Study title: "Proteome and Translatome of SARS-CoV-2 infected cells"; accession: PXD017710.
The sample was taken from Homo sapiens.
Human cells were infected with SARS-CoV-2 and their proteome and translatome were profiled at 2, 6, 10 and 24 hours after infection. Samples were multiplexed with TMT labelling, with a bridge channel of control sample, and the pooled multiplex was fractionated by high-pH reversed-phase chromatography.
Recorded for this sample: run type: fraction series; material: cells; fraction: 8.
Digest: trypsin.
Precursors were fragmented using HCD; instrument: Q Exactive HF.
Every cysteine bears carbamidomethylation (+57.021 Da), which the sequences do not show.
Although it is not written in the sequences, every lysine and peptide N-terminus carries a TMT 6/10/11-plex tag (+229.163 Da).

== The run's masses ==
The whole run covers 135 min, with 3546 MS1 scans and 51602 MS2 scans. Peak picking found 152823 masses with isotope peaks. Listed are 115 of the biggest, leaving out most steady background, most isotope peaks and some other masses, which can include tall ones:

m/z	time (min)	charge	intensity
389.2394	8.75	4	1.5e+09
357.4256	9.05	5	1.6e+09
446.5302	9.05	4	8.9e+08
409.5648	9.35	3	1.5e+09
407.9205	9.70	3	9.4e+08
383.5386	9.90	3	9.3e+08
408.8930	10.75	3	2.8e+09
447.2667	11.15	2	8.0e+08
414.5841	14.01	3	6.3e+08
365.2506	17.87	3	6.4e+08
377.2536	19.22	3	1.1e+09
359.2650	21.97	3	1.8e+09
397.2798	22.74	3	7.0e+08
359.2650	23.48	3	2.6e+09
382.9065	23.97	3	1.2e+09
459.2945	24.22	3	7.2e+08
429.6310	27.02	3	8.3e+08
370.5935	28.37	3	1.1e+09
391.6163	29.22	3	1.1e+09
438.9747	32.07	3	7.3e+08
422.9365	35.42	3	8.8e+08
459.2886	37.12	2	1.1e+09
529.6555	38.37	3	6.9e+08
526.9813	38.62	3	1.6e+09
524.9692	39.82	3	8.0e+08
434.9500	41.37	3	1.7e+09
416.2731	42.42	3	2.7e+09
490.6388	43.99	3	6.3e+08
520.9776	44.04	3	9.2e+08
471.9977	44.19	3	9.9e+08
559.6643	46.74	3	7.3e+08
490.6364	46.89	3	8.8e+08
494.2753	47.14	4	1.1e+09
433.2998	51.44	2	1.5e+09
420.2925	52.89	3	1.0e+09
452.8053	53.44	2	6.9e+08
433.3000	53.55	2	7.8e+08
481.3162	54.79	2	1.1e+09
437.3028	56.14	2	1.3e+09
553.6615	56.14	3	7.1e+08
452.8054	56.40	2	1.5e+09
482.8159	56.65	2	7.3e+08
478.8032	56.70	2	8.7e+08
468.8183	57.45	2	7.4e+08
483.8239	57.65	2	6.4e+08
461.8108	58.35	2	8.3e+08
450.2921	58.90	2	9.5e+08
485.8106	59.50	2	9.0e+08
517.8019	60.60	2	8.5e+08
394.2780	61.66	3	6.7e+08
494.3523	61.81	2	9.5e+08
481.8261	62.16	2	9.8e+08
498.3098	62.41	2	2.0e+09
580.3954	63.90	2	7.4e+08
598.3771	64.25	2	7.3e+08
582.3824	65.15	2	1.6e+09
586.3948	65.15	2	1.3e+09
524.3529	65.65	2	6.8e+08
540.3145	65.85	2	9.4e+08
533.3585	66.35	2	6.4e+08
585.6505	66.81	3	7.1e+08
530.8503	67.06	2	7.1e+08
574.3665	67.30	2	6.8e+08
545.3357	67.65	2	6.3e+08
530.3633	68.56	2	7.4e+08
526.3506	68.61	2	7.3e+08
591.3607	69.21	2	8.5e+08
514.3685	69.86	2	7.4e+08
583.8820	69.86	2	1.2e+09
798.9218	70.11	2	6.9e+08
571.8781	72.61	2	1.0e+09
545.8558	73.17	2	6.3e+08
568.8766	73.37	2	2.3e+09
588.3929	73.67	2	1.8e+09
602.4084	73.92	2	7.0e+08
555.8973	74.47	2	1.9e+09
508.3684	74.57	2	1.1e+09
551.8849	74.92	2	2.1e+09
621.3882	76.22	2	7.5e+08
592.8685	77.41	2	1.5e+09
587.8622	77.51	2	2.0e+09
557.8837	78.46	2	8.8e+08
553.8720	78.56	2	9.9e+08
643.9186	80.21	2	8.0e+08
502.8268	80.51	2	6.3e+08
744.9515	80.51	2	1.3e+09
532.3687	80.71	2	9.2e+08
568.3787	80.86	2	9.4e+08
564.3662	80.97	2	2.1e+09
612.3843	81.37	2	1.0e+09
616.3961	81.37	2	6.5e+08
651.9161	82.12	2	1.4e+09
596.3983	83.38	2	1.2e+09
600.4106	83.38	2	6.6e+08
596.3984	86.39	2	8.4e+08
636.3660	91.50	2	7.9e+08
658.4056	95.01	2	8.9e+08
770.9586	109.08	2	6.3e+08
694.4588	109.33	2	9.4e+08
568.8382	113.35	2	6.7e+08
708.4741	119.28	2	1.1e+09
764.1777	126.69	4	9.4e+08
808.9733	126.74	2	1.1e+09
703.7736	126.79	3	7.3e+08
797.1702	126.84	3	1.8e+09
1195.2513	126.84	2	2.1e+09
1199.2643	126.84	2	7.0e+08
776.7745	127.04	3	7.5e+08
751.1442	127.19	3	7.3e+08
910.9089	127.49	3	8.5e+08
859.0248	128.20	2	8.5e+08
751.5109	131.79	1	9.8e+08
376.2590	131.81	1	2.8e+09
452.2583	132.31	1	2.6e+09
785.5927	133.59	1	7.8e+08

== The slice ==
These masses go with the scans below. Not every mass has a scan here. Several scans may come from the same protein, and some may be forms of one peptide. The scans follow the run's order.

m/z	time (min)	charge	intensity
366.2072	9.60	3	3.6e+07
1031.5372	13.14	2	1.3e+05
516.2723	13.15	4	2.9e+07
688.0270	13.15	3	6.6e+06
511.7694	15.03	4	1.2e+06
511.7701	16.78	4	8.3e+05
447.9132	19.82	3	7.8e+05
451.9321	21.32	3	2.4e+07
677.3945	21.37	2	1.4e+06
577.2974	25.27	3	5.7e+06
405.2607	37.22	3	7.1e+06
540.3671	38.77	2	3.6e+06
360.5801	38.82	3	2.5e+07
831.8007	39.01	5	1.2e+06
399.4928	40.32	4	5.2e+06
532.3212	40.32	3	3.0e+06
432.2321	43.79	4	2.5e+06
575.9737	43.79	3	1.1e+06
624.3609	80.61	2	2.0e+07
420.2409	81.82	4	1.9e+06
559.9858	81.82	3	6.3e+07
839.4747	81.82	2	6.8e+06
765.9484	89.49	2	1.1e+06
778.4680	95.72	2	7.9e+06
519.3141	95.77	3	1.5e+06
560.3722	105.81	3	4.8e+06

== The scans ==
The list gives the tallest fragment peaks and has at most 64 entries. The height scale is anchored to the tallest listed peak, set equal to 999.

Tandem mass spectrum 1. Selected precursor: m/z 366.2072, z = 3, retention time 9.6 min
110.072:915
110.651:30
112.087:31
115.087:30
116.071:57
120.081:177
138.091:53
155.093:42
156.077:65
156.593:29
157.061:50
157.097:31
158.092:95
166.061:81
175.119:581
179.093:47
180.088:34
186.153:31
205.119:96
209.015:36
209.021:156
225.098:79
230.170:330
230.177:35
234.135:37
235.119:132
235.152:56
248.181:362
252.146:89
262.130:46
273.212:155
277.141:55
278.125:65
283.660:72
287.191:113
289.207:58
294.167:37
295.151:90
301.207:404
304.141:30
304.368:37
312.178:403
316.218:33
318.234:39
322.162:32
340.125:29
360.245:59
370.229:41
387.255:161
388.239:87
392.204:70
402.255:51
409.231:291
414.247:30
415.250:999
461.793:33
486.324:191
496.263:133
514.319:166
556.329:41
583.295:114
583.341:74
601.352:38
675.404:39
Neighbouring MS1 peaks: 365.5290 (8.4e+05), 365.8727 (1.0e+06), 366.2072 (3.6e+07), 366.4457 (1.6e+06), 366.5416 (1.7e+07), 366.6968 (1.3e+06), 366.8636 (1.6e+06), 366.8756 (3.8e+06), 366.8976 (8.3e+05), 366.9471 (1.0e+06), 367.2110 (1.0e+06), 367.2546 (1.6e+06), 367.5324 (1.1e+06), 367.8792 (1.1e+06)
Best candidate: ANVSSPHR, 0.99
From: Proteasome inhibitor PI31 subunit (PSMF1, Q92530)
Annotation:
y1 +R	175.119
y2 +H	312.178
y2^2	156.593
y3 +P	409.231
y3^2	205.119
y4 +S	496.263
y5 +S	583.295
b1 +A	301.207
b2 +N	415.250
b3 +V	514.319
b4 +S	601.352
y1-17	158.092
y2-18	294.167
y2-17	295.151
y3-17	392.204
b4-18	583.341
a1	273.212
a2	387.255
a3	486.324
internal PH	235.119
imm(H)	110.072
imm(R-17)	112.087
whole tag	230.170

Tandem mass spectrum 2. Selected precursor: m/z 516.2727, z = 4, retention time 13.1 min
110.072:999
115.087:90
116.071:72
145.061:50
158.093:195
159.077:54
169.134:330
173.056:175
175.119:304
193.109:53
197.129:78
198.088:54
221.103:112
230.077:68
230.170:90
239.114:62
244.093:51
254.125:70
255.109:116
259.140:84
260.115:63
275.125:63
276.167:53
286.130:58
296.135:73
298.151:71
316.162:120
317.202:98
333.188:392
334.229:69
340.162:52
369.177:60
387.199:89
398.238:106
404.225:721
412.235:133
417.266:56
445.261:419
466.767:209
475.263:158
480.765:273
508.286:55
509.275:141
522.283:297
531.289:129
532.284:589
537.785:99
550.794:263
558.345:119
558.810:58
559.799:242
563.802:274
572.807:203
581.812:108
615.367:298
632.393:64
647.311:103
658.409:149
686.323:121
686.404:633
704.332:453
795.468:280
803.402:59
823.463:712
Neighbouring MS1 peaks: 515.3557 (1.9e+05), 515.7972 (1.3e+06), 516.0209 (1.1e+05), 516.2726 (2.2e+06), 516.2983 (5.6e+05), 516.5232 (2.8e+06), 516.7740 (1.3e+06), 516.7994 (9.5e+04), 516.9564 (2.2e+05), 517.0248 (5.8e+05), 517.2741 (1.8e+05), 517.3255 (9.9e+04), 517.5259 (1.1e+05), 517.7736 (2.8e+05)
Best candidate: SQLGAHHTTPVGDGAAGTR, 0.99
From: Transmembrane protein 41B (TMEM41B, Q5BJD5)
Annotation:
y1 +R	175.119
y2 +T	276.167
y3 +G	333.188
y4 +A	404.225
y5 +A	475.263
y6 +G	532.284
y7 +D	647.311
y8 +G	704.332
y9 +V	803.402
b1 +S	317.202
b2 +Q	445.261
b3 +L	558.345
b4 +G	615.367
b5 +A	686.404
b6 +H	823.463
b6^2	412.235
b7^2 +H	480.765
b8^2 +T	531.289
b9^2 +T	581.812
y1-17	158.093
y2-17	259.140
y3-17	316.162
y4-17	387.199
y8-18	686.323
b8-18^2	522.283
b9-18^2	572.807
a2	417.266
a5	658.409
a6	795.468
internal GD-28	145.061
internal GT	159.077
internal PV-28	169.134
internal GD	173.056
internal PV	197.129
internal HT-18	221.103
internal GDG	230.077
internal HT	239.114
internal DGA	244.093
internal HH	275.125
internal HTT	340.162
internal PVGD	369.177
imm(H)	110.072
whole tag	230.170

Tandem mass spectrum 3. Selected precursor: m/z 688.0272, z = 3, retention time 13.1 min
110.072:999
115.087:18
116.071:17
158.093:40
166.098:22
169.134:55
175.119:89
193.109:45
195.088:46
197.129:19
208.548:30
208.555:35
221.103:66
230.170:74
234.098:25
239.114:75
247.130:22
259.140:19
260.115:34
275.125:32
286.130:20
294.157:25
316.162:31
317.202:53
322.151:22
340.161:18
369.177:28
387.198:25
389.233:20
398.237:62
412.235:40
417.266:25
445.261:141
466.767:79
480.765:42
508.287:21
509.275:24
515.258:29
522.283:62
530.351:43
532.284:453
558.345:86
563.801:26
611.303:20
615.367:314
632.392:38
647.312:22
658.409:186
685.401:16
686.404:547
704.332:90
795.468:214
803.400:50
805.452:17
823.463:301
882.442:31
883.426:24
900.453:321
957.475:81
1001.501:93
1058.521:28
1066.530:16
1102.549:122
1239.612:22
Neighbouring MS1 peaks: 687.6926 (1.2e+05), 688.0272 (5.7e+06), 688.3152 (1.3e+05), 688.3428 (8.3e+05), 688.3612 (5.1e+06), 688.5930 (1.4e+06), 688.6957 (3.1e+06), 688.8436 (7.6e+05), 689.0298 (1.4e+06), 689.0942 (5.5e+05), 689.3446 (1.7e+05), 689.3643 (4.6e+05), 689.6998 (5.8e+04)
The same neutral mass as scan 2, at another charge and at about the same time. Shared peaks include that scan's b6, b6^2, b7^2, y1, y6, y7, y8 and y9.
Best candidate: SQLGAHHTTPVGDGAAGTR, 0.99
From: Transmembrane protein 41B (TMEM41B, Q5BJD5)
Annotation:
y1 +R	175.119
y6	532.284
y7 +D	647.312
y8 +G	704.332
y9 +V	803.400
y10 +P	900.453
y11 +T	1001.501
y12 +T	1102.549
y13 +H	1239.612
b1 +S	317.202
b2 +Q	445.261
b3 +L	558.345
b4 +G	615.367
b5 +A	686.404
b6 +H	823.463
b6^2	412.235
b7^2 +H	480.765
y1-17	158.093
y2-17	259.140
y3-17	316.162
y4-17	387.198
y6-17	515.258
y10-18	882.442
y10-17	883.426
y13-18^2	611.303
b6-18	805.452
b8-18^2	522.283
a2	417.266
a3	530.351
a5	658.409
a6	795.468
internal PV-28	169.134
internal PV	197.129
internal HT-18	221.103
internal HT	239.114
internal HH-28	247.130
internal HH	275.125
internal HTT-18	322.151
internal HTT	340.161
internal PVGD	369.177
imm(H)	110.072
whole tag	230.170

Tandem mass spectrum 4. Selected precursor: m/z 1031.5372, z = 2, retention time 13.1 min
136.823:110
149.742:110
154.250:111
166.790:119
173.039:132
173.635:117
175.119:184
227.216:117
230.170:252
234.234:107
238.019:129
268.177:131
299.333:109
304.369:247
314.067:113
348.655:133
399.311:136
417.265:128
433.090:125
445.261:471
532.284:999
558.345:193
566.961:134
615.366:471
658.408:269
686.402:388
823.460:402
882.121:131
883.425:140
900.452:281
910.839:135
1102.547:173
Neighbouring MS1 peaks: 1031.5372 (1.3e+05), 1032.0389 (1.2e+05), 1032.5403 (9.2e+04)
The same neutral mass as scan 3, at another charge and at about the same time. Recurring here: that scan's b3, b4, b5, b6, y1, y6, y10 and y12.
Best candidate: SQLGAHHTTPVGDGAAGTR, 0.99
From: Transmembrane protein 41B (TMEM41B, Q5BJD5)
Annotation:
y1 +R	175.119
y6	532.284
y10	900.452
y12 +TT	1102.547
b2 +SQ	445.261
b3 +L	558.345
b4 +G	615.366
b5 +A	686.402
b6 +H	823.460
y10-17	883.425
a2	417.265
a5	658.408
whole tag	230.170

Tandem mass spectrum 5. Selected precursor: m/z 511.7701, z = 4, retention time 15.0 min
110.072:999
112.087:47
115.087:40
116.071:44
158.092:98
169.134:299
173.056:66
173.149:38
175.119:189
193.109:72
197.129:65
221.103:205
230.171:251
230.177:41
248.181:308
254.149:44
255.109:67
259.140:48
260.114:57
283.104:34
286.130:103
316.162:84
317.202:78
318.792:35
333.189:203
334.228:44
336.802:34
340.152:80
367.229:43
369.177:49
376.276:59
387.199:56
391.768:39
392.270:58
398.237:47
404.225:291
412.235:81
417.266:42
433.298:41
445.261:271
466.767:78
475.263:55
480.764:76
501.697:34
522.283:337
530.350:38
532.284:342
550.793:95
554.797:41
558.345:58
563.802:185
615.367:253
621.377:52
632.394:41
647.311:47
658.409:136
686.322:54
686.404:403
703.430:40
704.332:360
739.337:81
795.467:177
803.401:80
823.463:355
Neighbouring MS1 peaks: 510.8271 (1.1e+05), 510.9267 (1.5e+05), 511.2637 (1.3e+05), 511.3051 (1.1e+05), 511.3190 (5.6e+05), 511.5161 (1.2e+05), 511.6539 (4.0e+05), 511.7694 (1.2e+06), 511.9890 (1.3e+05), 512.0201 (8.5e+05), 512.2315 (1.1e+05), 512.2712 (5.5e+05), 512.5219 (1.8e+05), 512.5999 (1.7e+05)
Against scan 3, this peptide measures about 18.01 Da lighter. The peaks in common include that scan's b6, b6^2, b7^2, y1, y6, y7, y8 and y9.
Best candidate: SQLGAHHT[-18.0106]TPVGDGAAGTR, 0.80; SQLGAHHTT[-18.0106]PVGDGAAGTR, 0.05
From: Transmembrane protein 41B (TMEM41B, Q5BJD5)
Annotation (best match):
y1 +R	175.119
y3 +GT	333.189
y4 +A	404.225
y5 +A	475.263
y6 +G	532.284
y7 +D	647.311
y8 +G	704.332
y9 +V	803.401
b1 +S	317.202
b2 +Q	445.261
b3 +L	558.345
b4 +G	615.367
b5 +A	686.404
b6 +H	823.463
b6^2	412.235
b7^2 +H	480.764
b8^2 +T[-18.0106]	522.283
y1-17	158.092
y2-17	259.140
y3-17	316.162
y4-17	387.199
y8-18	686.322
b9-18^2	563.802
a2	417.266
a3	530.350
a5	658.409
a6	795.467
internal PV-28	169.134
internal GD	173.056
internal HT[-18.0106]-28	193.109
internal PV	197.129
internal HT[-18.0106]	221.103
internal PVG	254.149
internal PVGD	369.177
imm(H)	110.072
imm(R-17)	112.087
whole tag	230.171

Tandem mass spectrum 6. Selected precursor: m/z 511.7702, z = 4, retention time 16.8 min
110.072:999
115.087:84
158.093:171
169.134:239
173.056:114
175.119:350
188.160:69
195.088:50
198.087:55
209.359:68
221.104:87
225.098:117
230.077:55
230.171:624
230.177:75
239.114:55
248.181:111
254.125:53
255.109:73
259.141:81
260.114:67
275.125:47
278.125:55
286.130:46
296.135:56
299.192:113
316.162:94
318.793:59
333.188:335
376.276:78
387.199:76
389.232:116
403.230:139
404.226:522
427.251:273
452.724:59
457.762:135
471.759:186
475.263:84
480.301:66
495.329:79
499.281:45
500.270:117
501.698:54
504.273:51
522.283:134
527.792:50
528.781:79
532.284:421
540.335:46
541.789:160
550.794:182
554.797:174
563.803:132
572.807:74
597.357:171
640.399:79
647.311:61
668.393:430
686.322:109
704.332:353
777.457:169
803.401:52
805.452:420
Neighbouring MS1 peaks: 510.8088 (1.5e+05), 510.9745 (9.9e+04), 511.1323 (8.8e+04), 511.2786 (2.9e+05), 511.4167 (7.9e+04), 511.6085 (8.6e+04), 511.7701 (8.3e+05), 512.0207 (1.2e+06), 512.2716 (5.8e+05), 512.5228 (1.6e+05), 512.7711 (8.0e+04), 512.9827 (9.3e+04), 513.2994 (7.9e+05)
Compared with scan 3, this peptide measures about 18.01 Da lighter. Shared peaks include scan 3's y1, y6, y7, y8 and y9. Shifted by that mass: that scan's b1 to 299.192, b2 to 427.251, b3 to 540.335, b4 to 597.357, b5 to 668.393.
Best candidate: S[-18.0106]QLGAHHTTPVGDGAAGTR, 0.90
From: Transmembrane protein 41B (TMEM41B, Q5BJD5)
Annotation:
y1 +R	175.119
y3 +GT	333.188
y4 +A	404.226
y5 +A	475.263
y6 +G	532.284
y7 +D	647.311
y8 +G	704.332
y9 +V	803.401
b1 +S[-18.0106]	299.192
b2 +Q	427.251
b3 +L	540.335
b4 +G	597.357
b5 +A	668.393
b6 +H	805.452
b6^2	403.230
b7^2 +H	471.759
b8^2 +T	522.283
b9^2 +T	572.807
y1-17	158.093
y2-17	259.141
y3-17	316.162
y4-17	387.199
y8-18	686.322
b9-18^2	563.803
a5	640.399
a6	777.457
internal GD	173.056
internal HT-18	221.104
internal GDG	230.077
internal HT	239.114
internal HH	275.125
imm(H)	110.072
whole tag	230.171

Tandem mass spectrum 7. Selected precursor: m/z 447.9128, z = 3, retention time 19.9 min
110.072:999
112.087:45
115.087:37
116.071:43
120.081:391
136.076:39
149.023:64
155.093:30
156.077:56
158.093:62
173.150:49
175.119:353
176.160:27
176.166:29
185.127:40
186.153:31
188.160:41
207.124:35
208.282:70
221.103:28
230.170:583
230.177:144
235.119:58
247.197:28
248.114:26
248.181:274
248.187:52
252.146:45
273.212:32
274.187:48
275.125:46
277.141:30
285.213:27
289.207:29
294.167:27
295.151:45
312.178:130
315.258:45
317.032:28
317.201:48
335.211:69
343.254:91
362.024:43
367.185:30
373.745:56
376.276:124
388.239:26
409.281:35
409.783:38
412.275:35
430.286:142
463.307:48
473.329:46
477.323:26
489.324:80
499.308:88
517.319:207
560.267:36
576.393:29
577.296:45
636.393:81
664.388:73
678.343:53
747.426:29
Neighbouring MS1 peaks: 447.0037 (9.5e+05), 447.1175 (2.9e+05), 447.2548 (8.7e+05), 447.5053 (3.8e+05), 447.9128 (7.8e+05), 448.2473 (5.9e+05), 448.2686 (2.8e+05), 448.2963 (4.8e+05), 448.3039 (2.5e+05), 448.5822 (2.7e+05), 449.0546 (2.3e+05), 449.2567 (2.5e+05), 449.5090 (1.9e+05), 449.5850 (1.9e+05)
Best candidate: no reliable match

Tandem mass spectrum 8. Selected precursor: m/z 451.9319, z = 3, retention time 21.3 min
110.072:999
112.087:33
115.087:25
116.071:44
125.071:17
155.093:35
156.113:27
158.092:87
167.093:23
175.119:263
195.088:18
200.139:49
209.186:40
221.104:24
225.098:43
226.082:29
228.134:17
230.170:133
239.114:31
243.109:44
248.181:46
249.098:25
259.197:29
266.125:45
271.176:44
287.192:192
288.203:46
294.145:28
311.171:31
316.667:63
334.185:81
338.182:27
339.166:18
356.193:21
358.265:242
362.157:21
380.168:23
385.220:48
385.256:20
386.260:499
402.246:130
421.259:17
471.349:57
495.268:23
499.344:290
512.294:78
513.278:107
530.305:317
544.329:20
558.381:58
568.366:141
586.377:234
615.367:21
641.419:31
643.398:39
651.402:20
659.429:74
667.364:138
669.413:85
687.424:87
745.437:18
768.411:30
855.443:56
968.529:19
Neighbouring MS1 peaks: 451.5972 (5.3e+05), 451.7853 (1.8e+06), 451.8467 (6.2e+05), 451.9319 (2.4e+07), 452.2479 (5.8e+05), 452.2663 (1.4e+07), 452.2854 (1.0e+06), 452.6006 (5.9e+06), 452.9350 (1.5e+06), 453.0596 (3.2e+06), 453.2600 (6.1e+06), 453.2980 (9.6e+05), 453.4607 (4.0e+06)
Best candidate: GVLSTHQNIR, 0.99
From: Malonate--CoA ligase ACSF3, mitochondrial (ACSF3, Q4G176)
Annotation:
y1 +R	175.119
y2 +I	288.203
y3 +N	402.246
y4 +Q	530.305
y5 +H	667.364
y5^2	334.185
y6 +T	768.411
y7 +S	855.443
y8 +L	968.529
b1 +G	287.192
b2 +V	386.260
b3 +L	499.344
b4 +S	586.377
b5 +T	687.424
y1-17	158.092
y2-17	271.176
y3-17	385.220
y4-18	512.294
y4-17	513.278
b4-18	568.366
b5-18	669.413
a1	259.197
a2	358.265
a3	471.349
a4	558.381
a5	659.429
internal NI-28	200.139
internal TH-18	221.104
internal NI	228.134
internal TH	239.114
internal QN	243.109
internal HQ	266.125
internal QNI	356.193
internal HQN	380.168
imm(H)	110.072
imm(R-17)	112.087
whole tag	230.170

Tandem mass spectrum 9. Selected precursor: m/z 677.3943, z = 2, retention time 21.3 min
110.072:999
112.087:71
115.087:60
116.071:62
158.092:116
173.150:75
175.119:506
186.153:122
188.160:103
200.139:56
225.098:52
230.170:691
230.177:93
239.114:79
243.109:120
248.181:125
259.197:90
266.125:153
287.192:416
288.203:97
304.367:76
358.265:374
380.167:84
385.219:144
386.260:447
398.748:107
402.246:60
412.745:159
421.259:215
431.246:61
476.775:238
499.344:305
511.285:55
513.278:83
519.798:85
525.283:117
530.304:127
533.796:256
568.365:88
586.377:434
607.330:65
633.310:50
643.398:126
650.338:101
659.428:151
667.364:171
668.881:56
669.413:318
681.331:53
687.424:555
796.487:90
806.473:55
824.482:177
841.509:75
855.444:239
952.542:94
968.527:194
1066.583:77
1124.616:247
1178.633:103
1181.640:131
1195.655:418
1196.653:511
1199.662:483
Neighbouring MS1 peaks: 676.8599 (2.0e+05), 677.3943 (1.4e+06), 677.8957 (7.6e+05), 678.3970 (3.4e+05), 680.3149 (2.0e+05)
Same neutral mass as scan 8, at another charge and at about the same time. Shared peaks include scan 8's b5, y1, y2, y3, y4, y5, y7 and y8.
Best candidate: GVLSTHQNIR, 0.99
From: Malonate--CoA ligase ACSF3, mitochondrial (ACSF3, Q4G176)
Annotation:
y1 +R	175.119
y2 +I	288.203
y3 +N	402.246
y4 +Q	530.304
y5 +H	667.364
y7 +ST	855.444
y8 +L	968.527
b1 +G	287.192
b2 +V	386.260
b3 +L	499.344
b4 +S	586.377
b5 +T	687.424
b6 +H	824.482
b6^2	412.745
b7 +Q	952.542
b7^2	476.775
b8 +N	1066.583
b8^2	533.796
y1-17	158.092
y3-17	385.219
y4-17	513.278
y5-17	650.338
b4-18	568.365
b5-18	669.413
b6-18	806.473
b8-17^2	525.283
a1	259.197
a2	358.265
a5	659.428
a6	796.487
precursor-17^2	668.881
internal TH	239.114
internal QN	243.109
internal HQ	266.125
internal HQN	380.167
imm(H)	110.072
imm(R-17)	112.087
whole tag	230.170

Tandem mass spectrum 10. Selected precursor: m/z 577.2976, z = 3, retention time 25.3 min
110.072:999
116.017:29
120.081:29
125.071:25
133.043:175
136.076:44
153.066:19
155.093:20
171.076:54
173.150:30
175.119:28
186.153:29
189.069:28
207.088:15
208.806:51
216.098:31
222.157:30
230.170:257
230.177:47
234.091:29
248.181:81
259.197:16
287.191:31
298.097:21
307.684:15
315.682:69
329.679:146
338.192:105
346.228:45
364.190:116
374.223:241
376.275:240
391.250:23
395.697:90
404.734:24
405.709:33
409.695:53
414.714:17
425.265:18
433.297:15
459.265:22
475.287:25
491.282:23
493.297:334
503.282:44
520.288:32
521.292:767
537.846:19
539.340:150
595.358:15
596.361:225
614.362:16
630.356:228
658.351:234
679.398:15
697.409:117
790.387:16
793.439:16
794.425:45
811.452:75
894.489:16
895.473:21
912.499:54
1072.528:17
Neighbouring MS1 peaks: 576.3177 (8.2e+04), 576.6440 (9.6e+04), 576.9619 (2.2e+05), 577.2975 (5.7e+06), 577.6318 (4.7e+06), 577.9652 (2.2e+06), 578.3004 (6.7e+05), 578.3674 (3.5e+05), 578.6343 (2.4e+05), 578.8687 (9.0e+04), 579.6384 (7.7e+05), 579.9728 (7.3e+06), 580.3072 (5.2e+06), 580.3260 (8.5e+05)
Best candidate: no peptide assigned

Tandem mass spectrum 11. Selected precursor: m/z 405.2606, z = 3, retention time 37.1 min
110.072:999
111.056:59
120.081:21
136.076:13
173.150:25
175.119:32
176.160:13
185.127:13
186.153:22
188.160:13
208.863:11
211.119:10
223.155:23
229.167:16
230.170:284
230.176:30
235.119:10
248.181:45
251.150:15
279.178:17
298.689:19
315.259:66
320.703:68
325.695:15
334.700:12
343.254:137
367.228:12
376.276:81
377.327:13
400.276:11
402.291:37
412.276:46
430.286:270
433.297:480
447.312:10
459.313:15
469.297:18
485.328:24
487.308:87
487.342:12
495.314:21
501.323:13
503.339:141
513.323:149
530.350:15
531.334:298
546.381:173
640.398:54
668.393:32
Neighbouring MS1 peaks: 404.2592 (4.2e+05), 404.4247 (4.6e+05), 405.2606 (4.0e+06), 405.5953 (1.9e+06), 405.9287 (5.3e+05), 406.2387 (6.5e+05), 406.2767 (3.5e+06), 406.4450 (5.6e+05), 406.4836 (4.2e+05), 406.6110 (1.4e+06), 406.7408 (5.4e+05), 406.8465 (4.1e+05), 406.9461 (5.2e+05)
Best candidate: LSTHLGK, 0.99
From: Transmembrane protein 65 (TMEM65, Q6PI78)
Annotation:
y1 +K	376.276
y2 +G	433.297
y3 +L	546.381
b1 +L	343.254
b2 +S	430.286
b3 +T	531.334
b4 +H	668.393
b4^2	334.700
b2-18	412.276
b3-18	513.323
b4-18^2	325.695
a1	315.259
a2	402.291
a3	503.339
a4	640.398
internal HL-28	223.155
internal HL	251.150
imm(H)	110.072
whole tag	230.170

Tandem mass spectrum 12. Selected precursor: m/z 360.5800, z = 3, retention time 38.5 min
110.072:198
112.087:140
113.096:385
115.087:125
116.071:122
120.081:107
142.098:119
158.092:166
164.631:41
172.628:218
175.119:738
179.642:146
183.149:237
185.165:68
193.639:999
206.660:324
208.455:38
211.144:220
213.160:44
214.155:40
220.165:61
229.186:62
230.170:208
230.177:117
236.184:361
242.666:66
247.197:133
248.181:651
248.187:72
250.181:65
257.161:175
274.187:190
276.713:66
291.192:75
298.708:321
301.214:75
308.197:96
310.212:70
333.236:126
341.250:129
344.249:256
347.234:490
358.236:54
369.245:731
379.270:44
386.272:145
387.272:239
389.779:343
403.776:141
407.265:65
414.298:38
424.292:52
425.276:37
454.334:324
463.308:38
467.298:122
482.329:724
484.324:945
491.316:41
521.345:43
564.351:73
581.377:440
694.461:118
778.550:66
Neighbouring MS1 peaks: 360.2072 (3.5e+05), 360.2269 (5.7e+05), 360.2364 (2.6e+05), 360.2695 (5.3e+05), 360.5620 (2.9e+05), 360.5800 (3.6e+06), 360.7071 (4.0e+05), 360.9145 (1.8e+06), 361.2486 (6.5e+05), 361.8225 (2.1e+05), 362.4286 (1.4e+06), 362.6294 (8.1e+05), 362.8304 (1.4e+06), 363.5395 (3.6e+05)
Best candidate: RLPPIVR, 0.90; RIPPLVR, 0.05
From: Spermine synthase (SMS, P52788) (or a close relative)
Annotation (best match):
y1 +R	175.119
y2 +V	274.187
y3 +I	387.272
y4 +P	484.324
y4^2	242.666
y5 +P	581.377
y5^2	291.192
y6 +L	694.461
b1 +R	386.272
b1^2	193.639
b2^2 +L	250.181
b3^2 +P	298.708
b4^2 +P	347.234
b5^2 +I	403.776
y1-17	158.092
y2-17	257.161
y4-17	467.298
y5-17	564.351
b2-17	482.329
internal LP-28	183.149
internal IV-28	185.165
internal LP	211.144
internal IV	213.160
internal LPP	308.197
internal PIV	310.212
internal PPIV	407.265
imm(R-17)	112.087
whole tag	230.170

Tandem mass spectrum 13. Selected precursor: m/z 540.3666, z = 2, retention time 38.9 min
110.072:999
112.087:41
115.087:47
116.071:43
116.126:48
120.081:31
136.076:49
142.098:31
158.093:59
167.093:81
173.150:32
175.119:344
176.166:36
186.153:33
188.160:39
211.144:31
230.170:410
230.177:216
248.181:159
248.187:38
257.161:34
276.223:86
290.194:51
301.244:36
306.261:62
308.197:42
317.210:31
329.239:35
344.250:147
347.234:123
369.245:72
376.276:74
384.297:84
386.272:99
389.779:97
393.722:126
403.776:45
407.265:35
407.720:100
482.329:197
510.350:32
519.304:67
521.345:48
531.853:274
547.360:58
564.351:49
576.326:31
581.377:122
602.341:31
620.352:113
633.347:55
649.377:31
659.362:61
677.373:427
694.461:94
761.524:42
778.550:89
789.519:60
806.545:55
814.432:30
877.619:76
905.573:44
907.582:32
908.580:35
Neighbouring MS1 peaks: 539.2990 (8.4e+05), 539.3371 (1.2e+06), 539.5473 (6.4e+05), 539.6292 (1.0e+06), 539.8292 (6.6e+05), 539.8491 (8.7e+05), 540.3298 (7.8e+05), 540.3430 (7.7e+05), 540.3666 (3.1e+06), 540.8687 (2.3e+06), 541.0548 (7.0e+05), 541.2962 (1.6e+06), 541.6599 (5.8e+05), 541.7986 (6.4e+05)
Same neutral mass as scan 12, at another charge and at about the same time. The peaks in common include scan 12's b1, b4^2, b5^2, y1, y5 and y6.
Best candidate: RLPPIVR, 0.90; RIPPLVR, 0.05
From: Spermine synthase (SMS, P52788) (or a close relative)
Annotation (best match):
y1 +R	175.119
y5	581.377
y6 +L	694.461
b1 +R	386.272
b4^2 +LPP	347.234
b5 +I	806.545
b5^2	403.776
y1-17	158.093
y2-17	257.161
y5-17	564.351
b2-17	482.329
b5-17	789.519
a5	778.550
precursor-17^2	531.853
internal LPP	308.197
internal PPIV	407.265
imm(R-17)	112.087
whole tag	230.170

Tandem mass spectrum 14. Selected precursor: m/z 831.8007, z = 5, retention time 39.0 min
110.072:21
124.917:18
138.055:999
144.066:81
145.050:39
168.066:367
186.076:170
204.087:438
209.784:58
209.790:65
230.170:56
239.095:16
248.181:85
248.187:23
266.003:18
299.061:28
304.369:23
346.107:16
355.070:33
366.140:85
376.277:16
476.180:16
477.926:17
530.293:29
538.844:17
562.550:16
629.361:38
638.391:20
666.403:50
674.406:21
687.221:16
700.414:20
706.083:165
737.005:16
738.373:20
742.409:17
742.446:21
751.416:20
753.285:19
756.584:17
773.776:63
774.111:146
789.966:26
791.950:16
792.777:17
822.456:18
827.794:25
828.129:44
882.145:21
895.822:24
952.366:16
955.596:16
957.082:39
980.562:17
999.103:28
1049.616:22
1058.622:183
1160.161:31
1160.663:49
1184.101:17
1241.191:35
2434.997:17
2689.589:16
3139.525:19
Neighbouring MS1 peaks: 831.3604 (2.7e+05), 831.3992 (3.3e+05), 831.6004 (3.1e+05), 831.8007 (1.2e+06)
Best candidate: no confident match

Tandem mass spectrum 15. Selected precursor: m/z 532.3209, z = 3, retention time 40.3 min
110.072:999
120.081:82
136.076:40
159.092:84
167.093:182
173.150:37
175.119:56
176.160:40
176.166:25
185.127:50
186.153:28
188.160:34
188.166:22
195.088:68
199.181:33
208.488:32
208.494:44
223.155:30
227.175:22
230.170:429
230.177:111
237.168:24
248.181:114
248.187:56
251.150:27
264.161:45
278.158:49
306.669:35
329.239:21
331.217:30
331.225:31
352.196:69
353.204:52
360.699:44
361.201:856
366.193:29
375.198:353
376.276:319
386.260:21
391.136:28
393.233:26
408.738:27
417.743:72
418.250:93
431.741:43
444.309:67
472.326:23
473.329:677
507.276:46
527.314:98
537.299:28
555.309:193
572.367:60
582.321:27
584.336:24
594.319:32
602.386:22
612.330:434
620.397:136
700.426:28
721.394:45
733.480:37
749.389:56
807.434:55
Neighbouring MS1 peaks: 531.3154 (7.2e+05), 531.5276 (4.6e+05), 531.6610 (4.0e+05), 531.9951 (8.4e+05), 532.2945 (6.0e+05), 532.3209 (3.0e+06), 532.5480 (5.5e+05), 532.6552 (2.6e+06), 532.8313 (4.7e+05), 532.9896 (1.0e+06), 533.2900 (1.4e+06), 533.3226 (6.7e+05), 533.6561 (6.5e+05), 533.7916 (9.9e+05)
Best candidate: TSHGHLIFPK, 0.99
From: Integrin alpha-2 (ITGA2, P17301)
Annotation:
y1 +K	376.276
y2 +P	473.329
y2^2	237.168
y3 +F	620.397
y4 +I	733.480
b1 +T	331.217
b2 +S	418.250
b3 +H	555.309
b3^2	278.158
b4 +G	612.330
b4^2	306.669
b5 +H	749.389
b5^2	375.198
b6^2 +L	431.741
y3-18	602.386
b3-18	537.299
b4-18	594.319
b5-18^2	366.193
a3	527.314
a4	584.336
a5	721.394
internal HG-28	167.093
internal HG	195.088
internal LI-28	199.181
internal HL-28	223.155
internal LI	227.175
internal HL	251.150
imm(H)	110.072
imm(F)	120.081
whole tag	230.170

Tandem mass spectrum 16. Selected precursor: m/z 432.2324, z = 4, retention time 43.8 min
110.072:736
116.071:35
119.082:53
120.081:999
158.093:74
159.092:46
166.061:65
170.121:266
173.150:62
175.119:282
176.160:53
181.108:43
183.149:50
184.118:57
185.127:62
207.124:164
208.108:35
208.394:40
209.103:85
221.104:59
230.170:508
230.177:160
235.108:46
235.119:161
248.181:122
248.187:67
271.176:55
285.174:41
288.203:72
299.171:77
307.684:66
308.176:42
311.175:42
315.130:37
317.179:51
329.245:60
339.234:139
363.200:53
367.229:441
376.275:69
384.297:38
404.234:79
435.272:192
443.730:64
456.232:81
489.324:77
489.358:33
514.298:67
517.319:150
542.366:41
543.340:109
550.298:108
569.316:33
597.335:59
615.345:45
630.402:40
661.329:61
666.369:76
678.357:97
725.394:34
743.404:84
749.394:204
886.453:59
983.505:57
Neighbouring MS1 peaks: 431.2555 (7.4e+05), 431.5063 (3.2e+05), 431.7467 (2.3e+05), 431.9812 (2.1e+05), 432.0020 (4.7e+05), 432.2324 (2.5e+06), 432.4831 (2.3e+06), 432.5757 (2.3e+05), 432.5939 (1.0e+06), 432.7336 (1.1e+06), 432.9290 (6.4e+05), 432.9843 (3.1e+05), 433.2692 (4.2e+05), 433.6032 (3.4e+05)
Best candidate: HFTQPHAQDFLR, 0.99
From: Malonate--CoA ligase ACSF3, mitochondrial (ACSF3, Q4G176)
Annotation:
y1 +R	175.119
y2 +L	288.203
y3 +F	435.272
y4 +D	550.298
y5 +Q	678.357
y6 +A	749.394
y7 +H	886.453
y7^2	443.730
y8 +P	983.505
b1 +H	367.229
b1^2	184.118
b2 +F	514.298
b3 +T	615.345
b3^2	308.176
b4 +Q	743.404
y1-17	158.093
y2-17	271.176
y5-17	661.329
b3-18	597.335
b3-18^2	299.171
b4-18	725.394
b4-18^2	363.200
a1	339.234
internal HA-28	181.108
internal PH-28	207.124
internal HA	209.103
internal PH	235.119
internal AQD	315.130
imm(H)	110.072
imm(F)	120.081
whole tag	230.170

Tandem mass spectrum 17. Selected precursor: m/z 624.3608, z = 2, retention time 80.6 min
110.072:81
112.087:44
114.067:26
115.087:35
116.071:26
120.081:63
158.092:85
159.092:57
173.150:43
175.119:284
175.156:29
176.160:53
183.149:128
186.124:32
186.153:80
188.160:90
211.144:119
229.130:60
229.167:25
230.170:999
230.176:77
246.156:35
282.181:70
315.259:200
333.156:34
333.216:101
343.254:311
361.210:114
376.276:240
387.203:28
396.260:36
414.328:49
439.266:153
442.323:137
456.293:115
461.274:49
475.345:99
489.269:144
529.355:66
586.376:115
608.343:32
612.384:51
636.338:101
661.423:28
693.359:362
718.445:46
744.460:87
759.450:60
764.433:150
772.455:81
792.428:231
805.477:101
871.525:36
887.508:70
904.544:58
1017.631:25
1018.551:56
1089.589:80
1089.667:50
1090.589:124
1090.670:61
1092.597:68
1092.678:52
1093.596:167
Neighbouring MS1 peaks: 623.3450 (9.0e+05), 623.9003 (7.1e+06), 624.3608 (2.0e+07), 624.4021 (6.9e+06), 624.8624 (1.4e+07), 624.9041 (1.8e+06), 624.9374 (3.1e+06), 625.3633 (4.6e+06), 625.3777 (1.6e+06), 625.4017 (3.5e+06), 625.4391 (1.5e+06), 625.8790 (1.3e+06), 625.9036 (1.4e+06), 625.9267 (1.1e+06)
Best candidate: MQFGVPLAR, 0.99
From: Glutaryl-CoA dehydrogenase, mitochondrial (GCDH, Q92947)
Annotation:
y1 +R	175.119
y2 +A	246.156
y4 +PL	456.293
y6 +GV	612.384
y7 +F	759.450
y8 +Q	887.508
b1 +M	361.210
b2 +Q	489.269
b3 +F	636.338
b4 +G	693.359
b5 +V	792.428
y1-17	158.092
y2-17	229.130
y4-17	439.266
a1	333.216
a2	461.274
a3	608.343
a5	764.433
internal PLA	282.181
internal QFG	333.156
imm(R-17)	112.087
imm(F)	120.081
whole tag	230.170

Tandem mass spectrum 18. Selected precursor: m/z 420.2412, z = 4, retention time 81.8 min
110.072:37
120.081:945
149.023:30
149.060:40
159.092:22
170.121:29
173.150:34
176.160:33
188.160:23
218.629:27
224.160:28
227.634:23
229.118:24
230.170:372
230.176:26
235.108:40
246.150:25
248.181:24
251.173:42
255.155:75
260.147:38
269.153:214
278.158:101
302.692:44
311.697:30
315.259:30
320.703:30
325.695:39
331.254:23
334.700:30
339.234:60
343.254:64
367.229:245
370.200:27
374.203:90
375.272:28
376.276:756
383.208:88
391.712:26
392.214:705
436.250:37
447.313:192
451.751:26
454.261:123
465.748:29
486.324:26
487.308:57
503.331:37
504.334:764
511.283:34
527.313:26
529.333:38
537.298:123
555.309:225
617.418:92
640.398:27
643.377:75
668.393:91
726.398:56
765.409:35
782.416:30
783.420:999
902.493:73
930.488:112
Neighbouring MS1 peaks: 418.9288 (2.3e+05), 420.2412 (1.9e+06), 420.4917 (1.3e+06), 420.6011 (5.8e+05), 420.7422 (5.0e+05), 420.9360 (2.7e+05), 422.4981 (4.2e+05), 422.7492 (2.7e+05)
Best candidate: HSTLDFMLGAK, 0.99
From: Spermine synthase (SMS, P52788)
Annotation:
y1 +K	376.276
y2 +A	447.313
y2^2	224.160
y3 +G	504.334
y4 +L	617.418
b1 +H	367.229
b2 +S	454.261
b2^2	227.634
b3 +T	555.309
b3^2	278.158
b4 +L	668.393
b4^2	334.700
b5 +D	783.420
b5^2	392.214
b6 +F	930.488
b6^2	465.748
y3-18	486.324
y3-17	487.308
b2-18	436.250
b2-18^2	218.629
b3-18	537.298
b3-18^2	269.153
b4-18^2	325.695
b5-18	765.409
b5-18^2	383.208
a1	339.234
a3	527.313
a4	640.398
a6	902.493
internal LD	229.118
imm(H)	110.072
imm(F)	120.081
whole tag	230.170

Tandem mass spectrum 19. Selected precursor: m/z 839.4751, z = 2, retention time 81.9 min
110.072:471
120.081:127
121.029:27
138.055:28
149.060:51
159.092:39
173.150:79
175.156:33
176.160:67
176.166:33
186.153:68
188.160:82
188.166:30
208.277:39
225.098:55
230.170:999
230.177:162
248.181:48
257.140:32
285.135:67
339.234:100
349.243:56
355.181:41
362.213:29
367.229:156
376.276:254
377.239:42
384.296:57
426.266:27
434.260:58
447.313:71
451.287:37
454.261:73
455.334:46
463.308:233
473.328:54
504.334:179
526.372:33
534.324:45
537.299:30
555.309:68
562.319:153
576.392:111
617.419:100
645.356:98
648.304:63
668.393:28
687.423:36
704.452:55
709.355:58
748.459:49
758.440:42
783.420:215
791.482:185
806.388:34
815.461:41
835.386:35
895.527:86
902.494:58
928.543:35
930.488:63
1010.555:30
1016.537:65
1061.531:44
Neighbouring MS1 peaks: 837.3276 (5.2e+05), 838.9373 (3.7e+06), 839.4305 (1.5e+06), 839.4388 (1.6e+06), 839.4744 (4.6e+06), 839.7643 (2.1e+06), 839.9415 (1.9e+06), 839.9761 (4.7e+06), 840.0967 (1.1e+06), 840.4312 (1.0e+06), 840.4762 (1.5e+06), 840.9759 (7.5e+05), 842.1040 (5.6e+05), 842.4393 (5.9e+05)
The same neutral mass as scan 18, at another charge and at about the same time. The peaks in common include scan 18's b3, b4, b5, b6, y1, y2, y3 and y4.
Best candidate: HSTLDFMLGAK, 0.99
From: Spermine synthase (SMS, P52788)
Annotation:
y1 +K	376.276
y2 +A	447.313
y3 +G	504.334
y4 +L	617.419
y5 +M	748.459
y6 +F	895.527
y7 +D	1010.555
y8^2 +L	562.319
b1 +H	367.229
b2 +S	454.261
b3 +T	555.309
b4 +L	668.393
b5 +D	783.420
b6 +F	930.488
b7 +M	1061.531
b3-18	537.299
a1	339.234
a2	426.266
a6	902.494
imm(H)	110.072
imm(F)	120.081
whole tag	230.170

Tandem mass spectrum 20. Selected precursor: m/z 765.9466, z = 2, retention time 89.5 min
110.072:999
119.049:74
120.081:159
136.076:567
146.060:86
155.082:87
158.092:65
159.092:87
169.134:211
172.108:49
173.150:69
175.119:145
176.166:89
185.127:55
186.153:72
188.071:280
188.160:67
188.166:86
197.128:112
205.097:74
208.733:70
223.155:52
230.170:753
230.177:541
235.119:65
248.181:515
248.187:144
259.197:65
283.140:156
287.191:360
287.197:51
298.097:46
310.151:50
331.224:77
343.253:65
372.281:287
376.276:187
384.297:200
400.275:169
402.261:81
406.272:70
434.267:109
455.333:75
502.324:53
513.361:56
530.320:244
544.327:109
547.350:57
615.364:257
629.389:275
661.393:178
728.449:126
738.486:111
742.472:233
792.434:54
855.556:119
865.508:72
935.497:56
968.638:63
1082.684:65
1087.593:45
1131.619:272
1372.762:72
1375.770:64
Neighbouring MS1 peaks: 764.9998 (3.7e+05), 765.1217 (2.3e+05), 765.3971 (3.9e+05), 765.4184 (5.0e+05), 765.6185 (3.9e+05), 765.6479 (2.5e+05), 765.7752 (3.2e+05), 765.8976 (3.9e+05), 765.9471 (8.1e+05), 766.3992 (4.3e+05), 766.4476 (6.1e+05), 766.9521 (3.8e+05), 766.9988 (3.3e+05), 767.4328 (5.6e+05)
Best candidate: GIPVTMTIGVGTR, 0.90
From: E3 ubiquitin-protein ligase RNF149 (RNF149, Q8NC42)
Annotation:
y1 +R	175.119
y9	935.497
y11 +PV	1131.619
b1 +G	287.191
b2 +I	400.275
y1-17	158.092
a1	259.197
a2	372.281
whole tag	230.170

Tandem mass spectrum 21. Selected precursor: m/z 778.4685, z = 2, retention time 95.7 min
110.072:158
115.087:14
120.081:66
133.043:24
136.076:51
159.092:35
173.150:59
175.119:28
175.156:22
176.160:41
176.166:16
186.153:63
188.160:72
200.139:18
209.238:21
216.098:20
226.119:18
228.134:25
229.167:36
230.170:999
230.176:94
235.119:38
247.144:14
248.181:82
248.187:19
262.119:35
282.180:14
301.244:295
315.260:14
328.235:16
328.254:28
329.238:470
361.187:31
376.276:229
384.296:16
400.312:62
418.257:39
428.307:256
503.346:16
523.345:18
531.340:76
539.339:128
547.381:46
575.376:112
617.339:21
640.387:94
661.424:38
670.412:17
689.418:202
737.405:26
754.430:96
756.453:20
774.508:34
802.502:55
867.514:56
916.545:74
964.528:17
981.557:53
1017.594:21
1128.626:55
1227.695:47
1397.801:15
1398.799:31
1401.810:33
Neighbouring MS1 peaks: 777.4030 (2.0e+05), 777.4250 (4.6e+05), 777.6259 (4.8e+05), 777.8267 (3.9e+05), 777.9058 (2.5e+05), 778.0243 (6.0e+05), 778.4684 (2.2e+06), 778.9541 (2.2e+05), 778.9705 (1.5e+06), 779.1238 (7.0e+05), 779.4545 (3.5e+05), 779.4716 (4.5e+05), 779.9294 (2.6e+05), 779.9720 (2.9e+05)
Best candidate: VVFNLNTYK, 0.99
From: Integrin alpha-2 (ITGA2, P17301)
Annotation:
y1 +K	376.276
y2 +Y	539.339
y3 +T	640.387
y4 +N	754.430
y5 +L	867.514
y6 +N	981.557
y7 +F	1128.626
y8 +V	1227.695
b1 +V	329.238
b2 +V	428.307
b3 +F	575.376
b4 +N	689.418
b5 +L	802.502
b6 +N	916.545
b7 +T	1017.594
y4-17	737.405
y6-17	964.528
a1	301.244
a2	400.312
a3	547.381
a4	661.424
a5	774.508
internal NL-28	200.139
internal NT	216.098
internal NL	228.134
internal VF	247.144
internal FN	262.119
internal VFN	361.187
imm(F)	120.081
imm(Y)	136.076
whole tag	230.170

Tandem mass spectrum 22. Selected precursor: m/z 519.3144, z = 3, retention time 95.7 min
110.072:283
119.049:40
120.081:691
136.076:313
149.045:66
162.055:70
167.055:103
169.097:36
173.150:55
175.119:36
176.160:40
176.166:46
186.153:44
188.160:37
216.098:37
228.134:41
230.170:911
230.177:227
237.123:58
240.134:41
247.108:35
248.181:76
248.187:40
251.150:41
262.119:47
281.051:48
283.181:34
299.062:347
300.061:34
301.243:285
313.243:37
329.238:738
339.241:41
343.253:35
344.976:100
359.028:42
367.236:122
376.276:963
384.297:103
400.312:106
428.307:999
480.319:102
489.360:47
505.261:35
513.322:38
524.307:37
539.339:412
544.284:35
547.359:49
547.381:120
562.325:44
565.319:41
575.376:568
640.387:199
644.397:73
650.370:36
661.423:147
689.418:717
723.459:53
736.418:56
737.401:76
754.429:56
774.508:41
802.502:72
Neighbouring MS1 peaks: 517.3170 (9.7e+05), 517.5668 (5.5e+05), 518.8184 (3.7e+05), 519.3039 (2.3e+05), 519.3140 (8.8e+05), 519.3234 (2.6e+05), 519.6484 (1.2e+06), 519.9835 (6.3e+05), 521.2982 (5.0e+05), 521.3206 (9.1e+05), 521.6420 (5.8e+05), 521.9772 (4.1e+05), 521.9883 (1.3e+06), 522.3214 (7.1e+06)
Same neutral mass as scan 21, in a different charge state and at about the same time. Recurring here: that scan's b2, b3, b4, b5, y1, y2, y3 and y4.
Best candidate: VVFNLNTYK, 0.99
From: Integrin alpha-2 (ITGA2, P17301)
Annotation:
y1 +K	376.276
y2 +Y	539.339
y3 +T	640.387
y4 +N	754.429
b1 +V	329.238
b2 +V	428.307
b3 +F	575.376
b4 +N	689.418
b5 +L	802.502
y4-18	736.418
y4-17	737.401
a1	301.243
a2	400.312
a3	547.381
a4	661.423
a5	774.508
internal NT	216.098
internal NL	228.134
internal FN	262.119
imm(F)	120.081
imm(Y)	136.076
whole tag	230.170

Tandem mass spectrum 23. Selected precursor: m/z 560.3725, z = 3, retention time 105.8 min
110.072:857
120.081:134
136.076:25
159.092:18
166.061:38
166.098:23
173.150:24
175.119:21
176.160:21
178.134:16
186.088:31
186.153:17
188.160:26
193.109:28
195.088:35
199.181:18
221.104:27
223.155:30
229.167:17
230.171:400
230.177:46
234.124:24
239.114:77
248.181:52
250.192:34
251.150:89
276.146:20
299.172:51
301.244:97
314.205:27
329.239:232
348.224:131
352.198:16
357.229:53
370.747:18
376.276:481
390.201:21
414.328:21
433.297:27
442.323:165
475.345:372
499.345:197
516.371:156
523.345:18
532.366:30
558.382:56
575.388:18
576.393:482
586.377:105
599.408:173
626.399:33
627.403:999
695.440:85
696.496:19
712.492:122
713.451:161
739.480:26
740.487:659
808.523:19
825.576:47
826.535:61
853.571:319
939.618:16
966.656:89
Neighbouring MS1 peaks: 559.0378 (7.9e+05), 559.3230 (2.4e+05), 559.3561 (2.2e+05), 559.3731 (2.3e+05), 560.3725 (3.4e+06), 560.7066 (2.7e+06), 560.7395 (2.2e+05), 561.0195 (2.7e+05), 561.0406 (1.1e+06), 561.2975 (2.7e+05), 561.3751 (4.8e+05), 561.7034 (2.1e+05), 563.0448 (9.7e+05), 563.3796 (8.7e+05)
Best candidate: VIGQLLLHTVK, 0.99
From: E3 ubiquitin-protein ligase RNF149 (RNF149, Q8NC42)
Annotation:
y1 +K	376.276
y2 +V	475.345
y3 +T	576.393
y4 +H	713.451
y4^2	357.229
y5 +L	826.535
y6 +L	939.618
b1 +V	329.239
b2 +I	442.323
b3 +G	499.345
b4 +Q	627.403
b5 +L	740.487
b6 +L	853.571
b7 +L	966.656
y3-18	558.382
y4-18	695.440
y4-18^2	348.224
y5-18	808.523
a1	301.244
a2	414.328
a4	599.408
a5	712.492
a6	825.576
internal GQ	186.088
internal HT-18	221.104
internal LH-28	223.155
internal HT	239.114
internal LH	251.150
internal IGQ	299.172
internal LHT	352.198
imm(H)	110.072
whole tag	230.171

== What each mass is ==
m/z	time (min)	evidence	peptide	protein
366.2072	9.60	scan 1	ANVSSPHR	PSMF1
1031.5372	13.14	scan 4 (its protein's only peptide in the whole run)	SQLGAHHTTPVGDGAAGTR	TMEM41B (rests on one peptide)
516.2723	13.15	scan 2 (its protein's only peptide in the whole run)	SQLGAHHTTPVGDGAAGTR	TMEM41B (rests on one peptide)
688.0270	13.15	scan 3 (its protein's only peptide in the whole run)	SQLGAHHTTPVGDGAAGTR	TMEM41B (rests on one peptide)
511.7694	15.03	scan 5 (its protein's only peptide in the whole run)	SQLGAHHT[-18.0106]TPVGDGAAGTR (site uncertain)	TMEM41B (rests on one peptide)
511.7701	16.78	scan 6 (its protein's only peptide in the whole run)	S[-18.0106]QLGAHHTTPVGDGAAGTR	TMEM41B (rests on one peptide)
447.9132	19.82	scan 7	not assigned	-
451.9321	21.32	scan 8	GVLSTHQNIR	ACSF3
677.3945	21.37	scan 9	GVLSTHQNIR	ACSF3
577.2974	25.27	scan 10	not assigned	-
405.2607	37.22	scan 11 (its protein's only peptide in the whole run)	LSTHLGK	TMEM65 (rests on one peptide)
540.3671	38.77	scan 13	RLPPIVR	SMS (or a close relative)
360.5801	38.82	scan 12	RLPPIVR	SMS (or a close relative)
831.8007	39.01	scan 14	not assigned	-
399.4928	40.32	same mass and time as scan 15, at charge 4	TSHGHLIFPK	ITGA2
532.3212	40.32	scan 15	TSHGHLIFPK	ITGA2
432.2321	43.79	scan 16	HFTQPHAQDFLR	ACSF3
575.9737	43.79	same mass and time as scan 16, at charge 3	HFTQPHAQDFLR	ACSF3
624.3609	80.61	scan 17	MQFGVPLAR	GCDH
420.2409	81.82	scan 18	HSTLDFMLGAK	SMS
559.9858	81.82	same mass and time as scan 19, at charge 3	HSTLDFMLGAK	SMS
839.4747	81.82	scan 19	HSTLDFMLGAK	SMS
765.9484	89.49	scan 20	GIPVTMTIGVGTR	RNF149
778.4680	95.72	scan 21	VVFNLNTYK	ITGA2
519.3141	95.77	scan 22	VVFNLNTYK	ITGA2
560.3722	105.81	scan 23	VIGQLLLHTVK	RNF149

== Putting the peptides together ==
- Scans 8, 9 and 16: 2 peptides of Malonate--CoA ligase ACSF3, mitochondrial (ACSF3, Q4G176). These scans cover residues 211-220 and 307-318 of its 576 residues.
- Scans 12, 13, 18 and 19: 2 peptides of Spermine synthase (SMS, P52788). These scans cover residues 6-16 and 110-116 of its 366 residues. 1 of the peptides could also come from a close relative.
- Scans 15, 21 and 22: 2 peptides of Integrin alpha-2 (ITGA2, P17301). These scans cover residues 222-230 and 412-421 of its 1181 residues.
- Scans 20 and 23: 2 peptides of E3 ubiquitin-protein ligase RNF149 (RNF149, Q8NC42). These scans cover residues 178-190 and 246-256 of its 400 residues.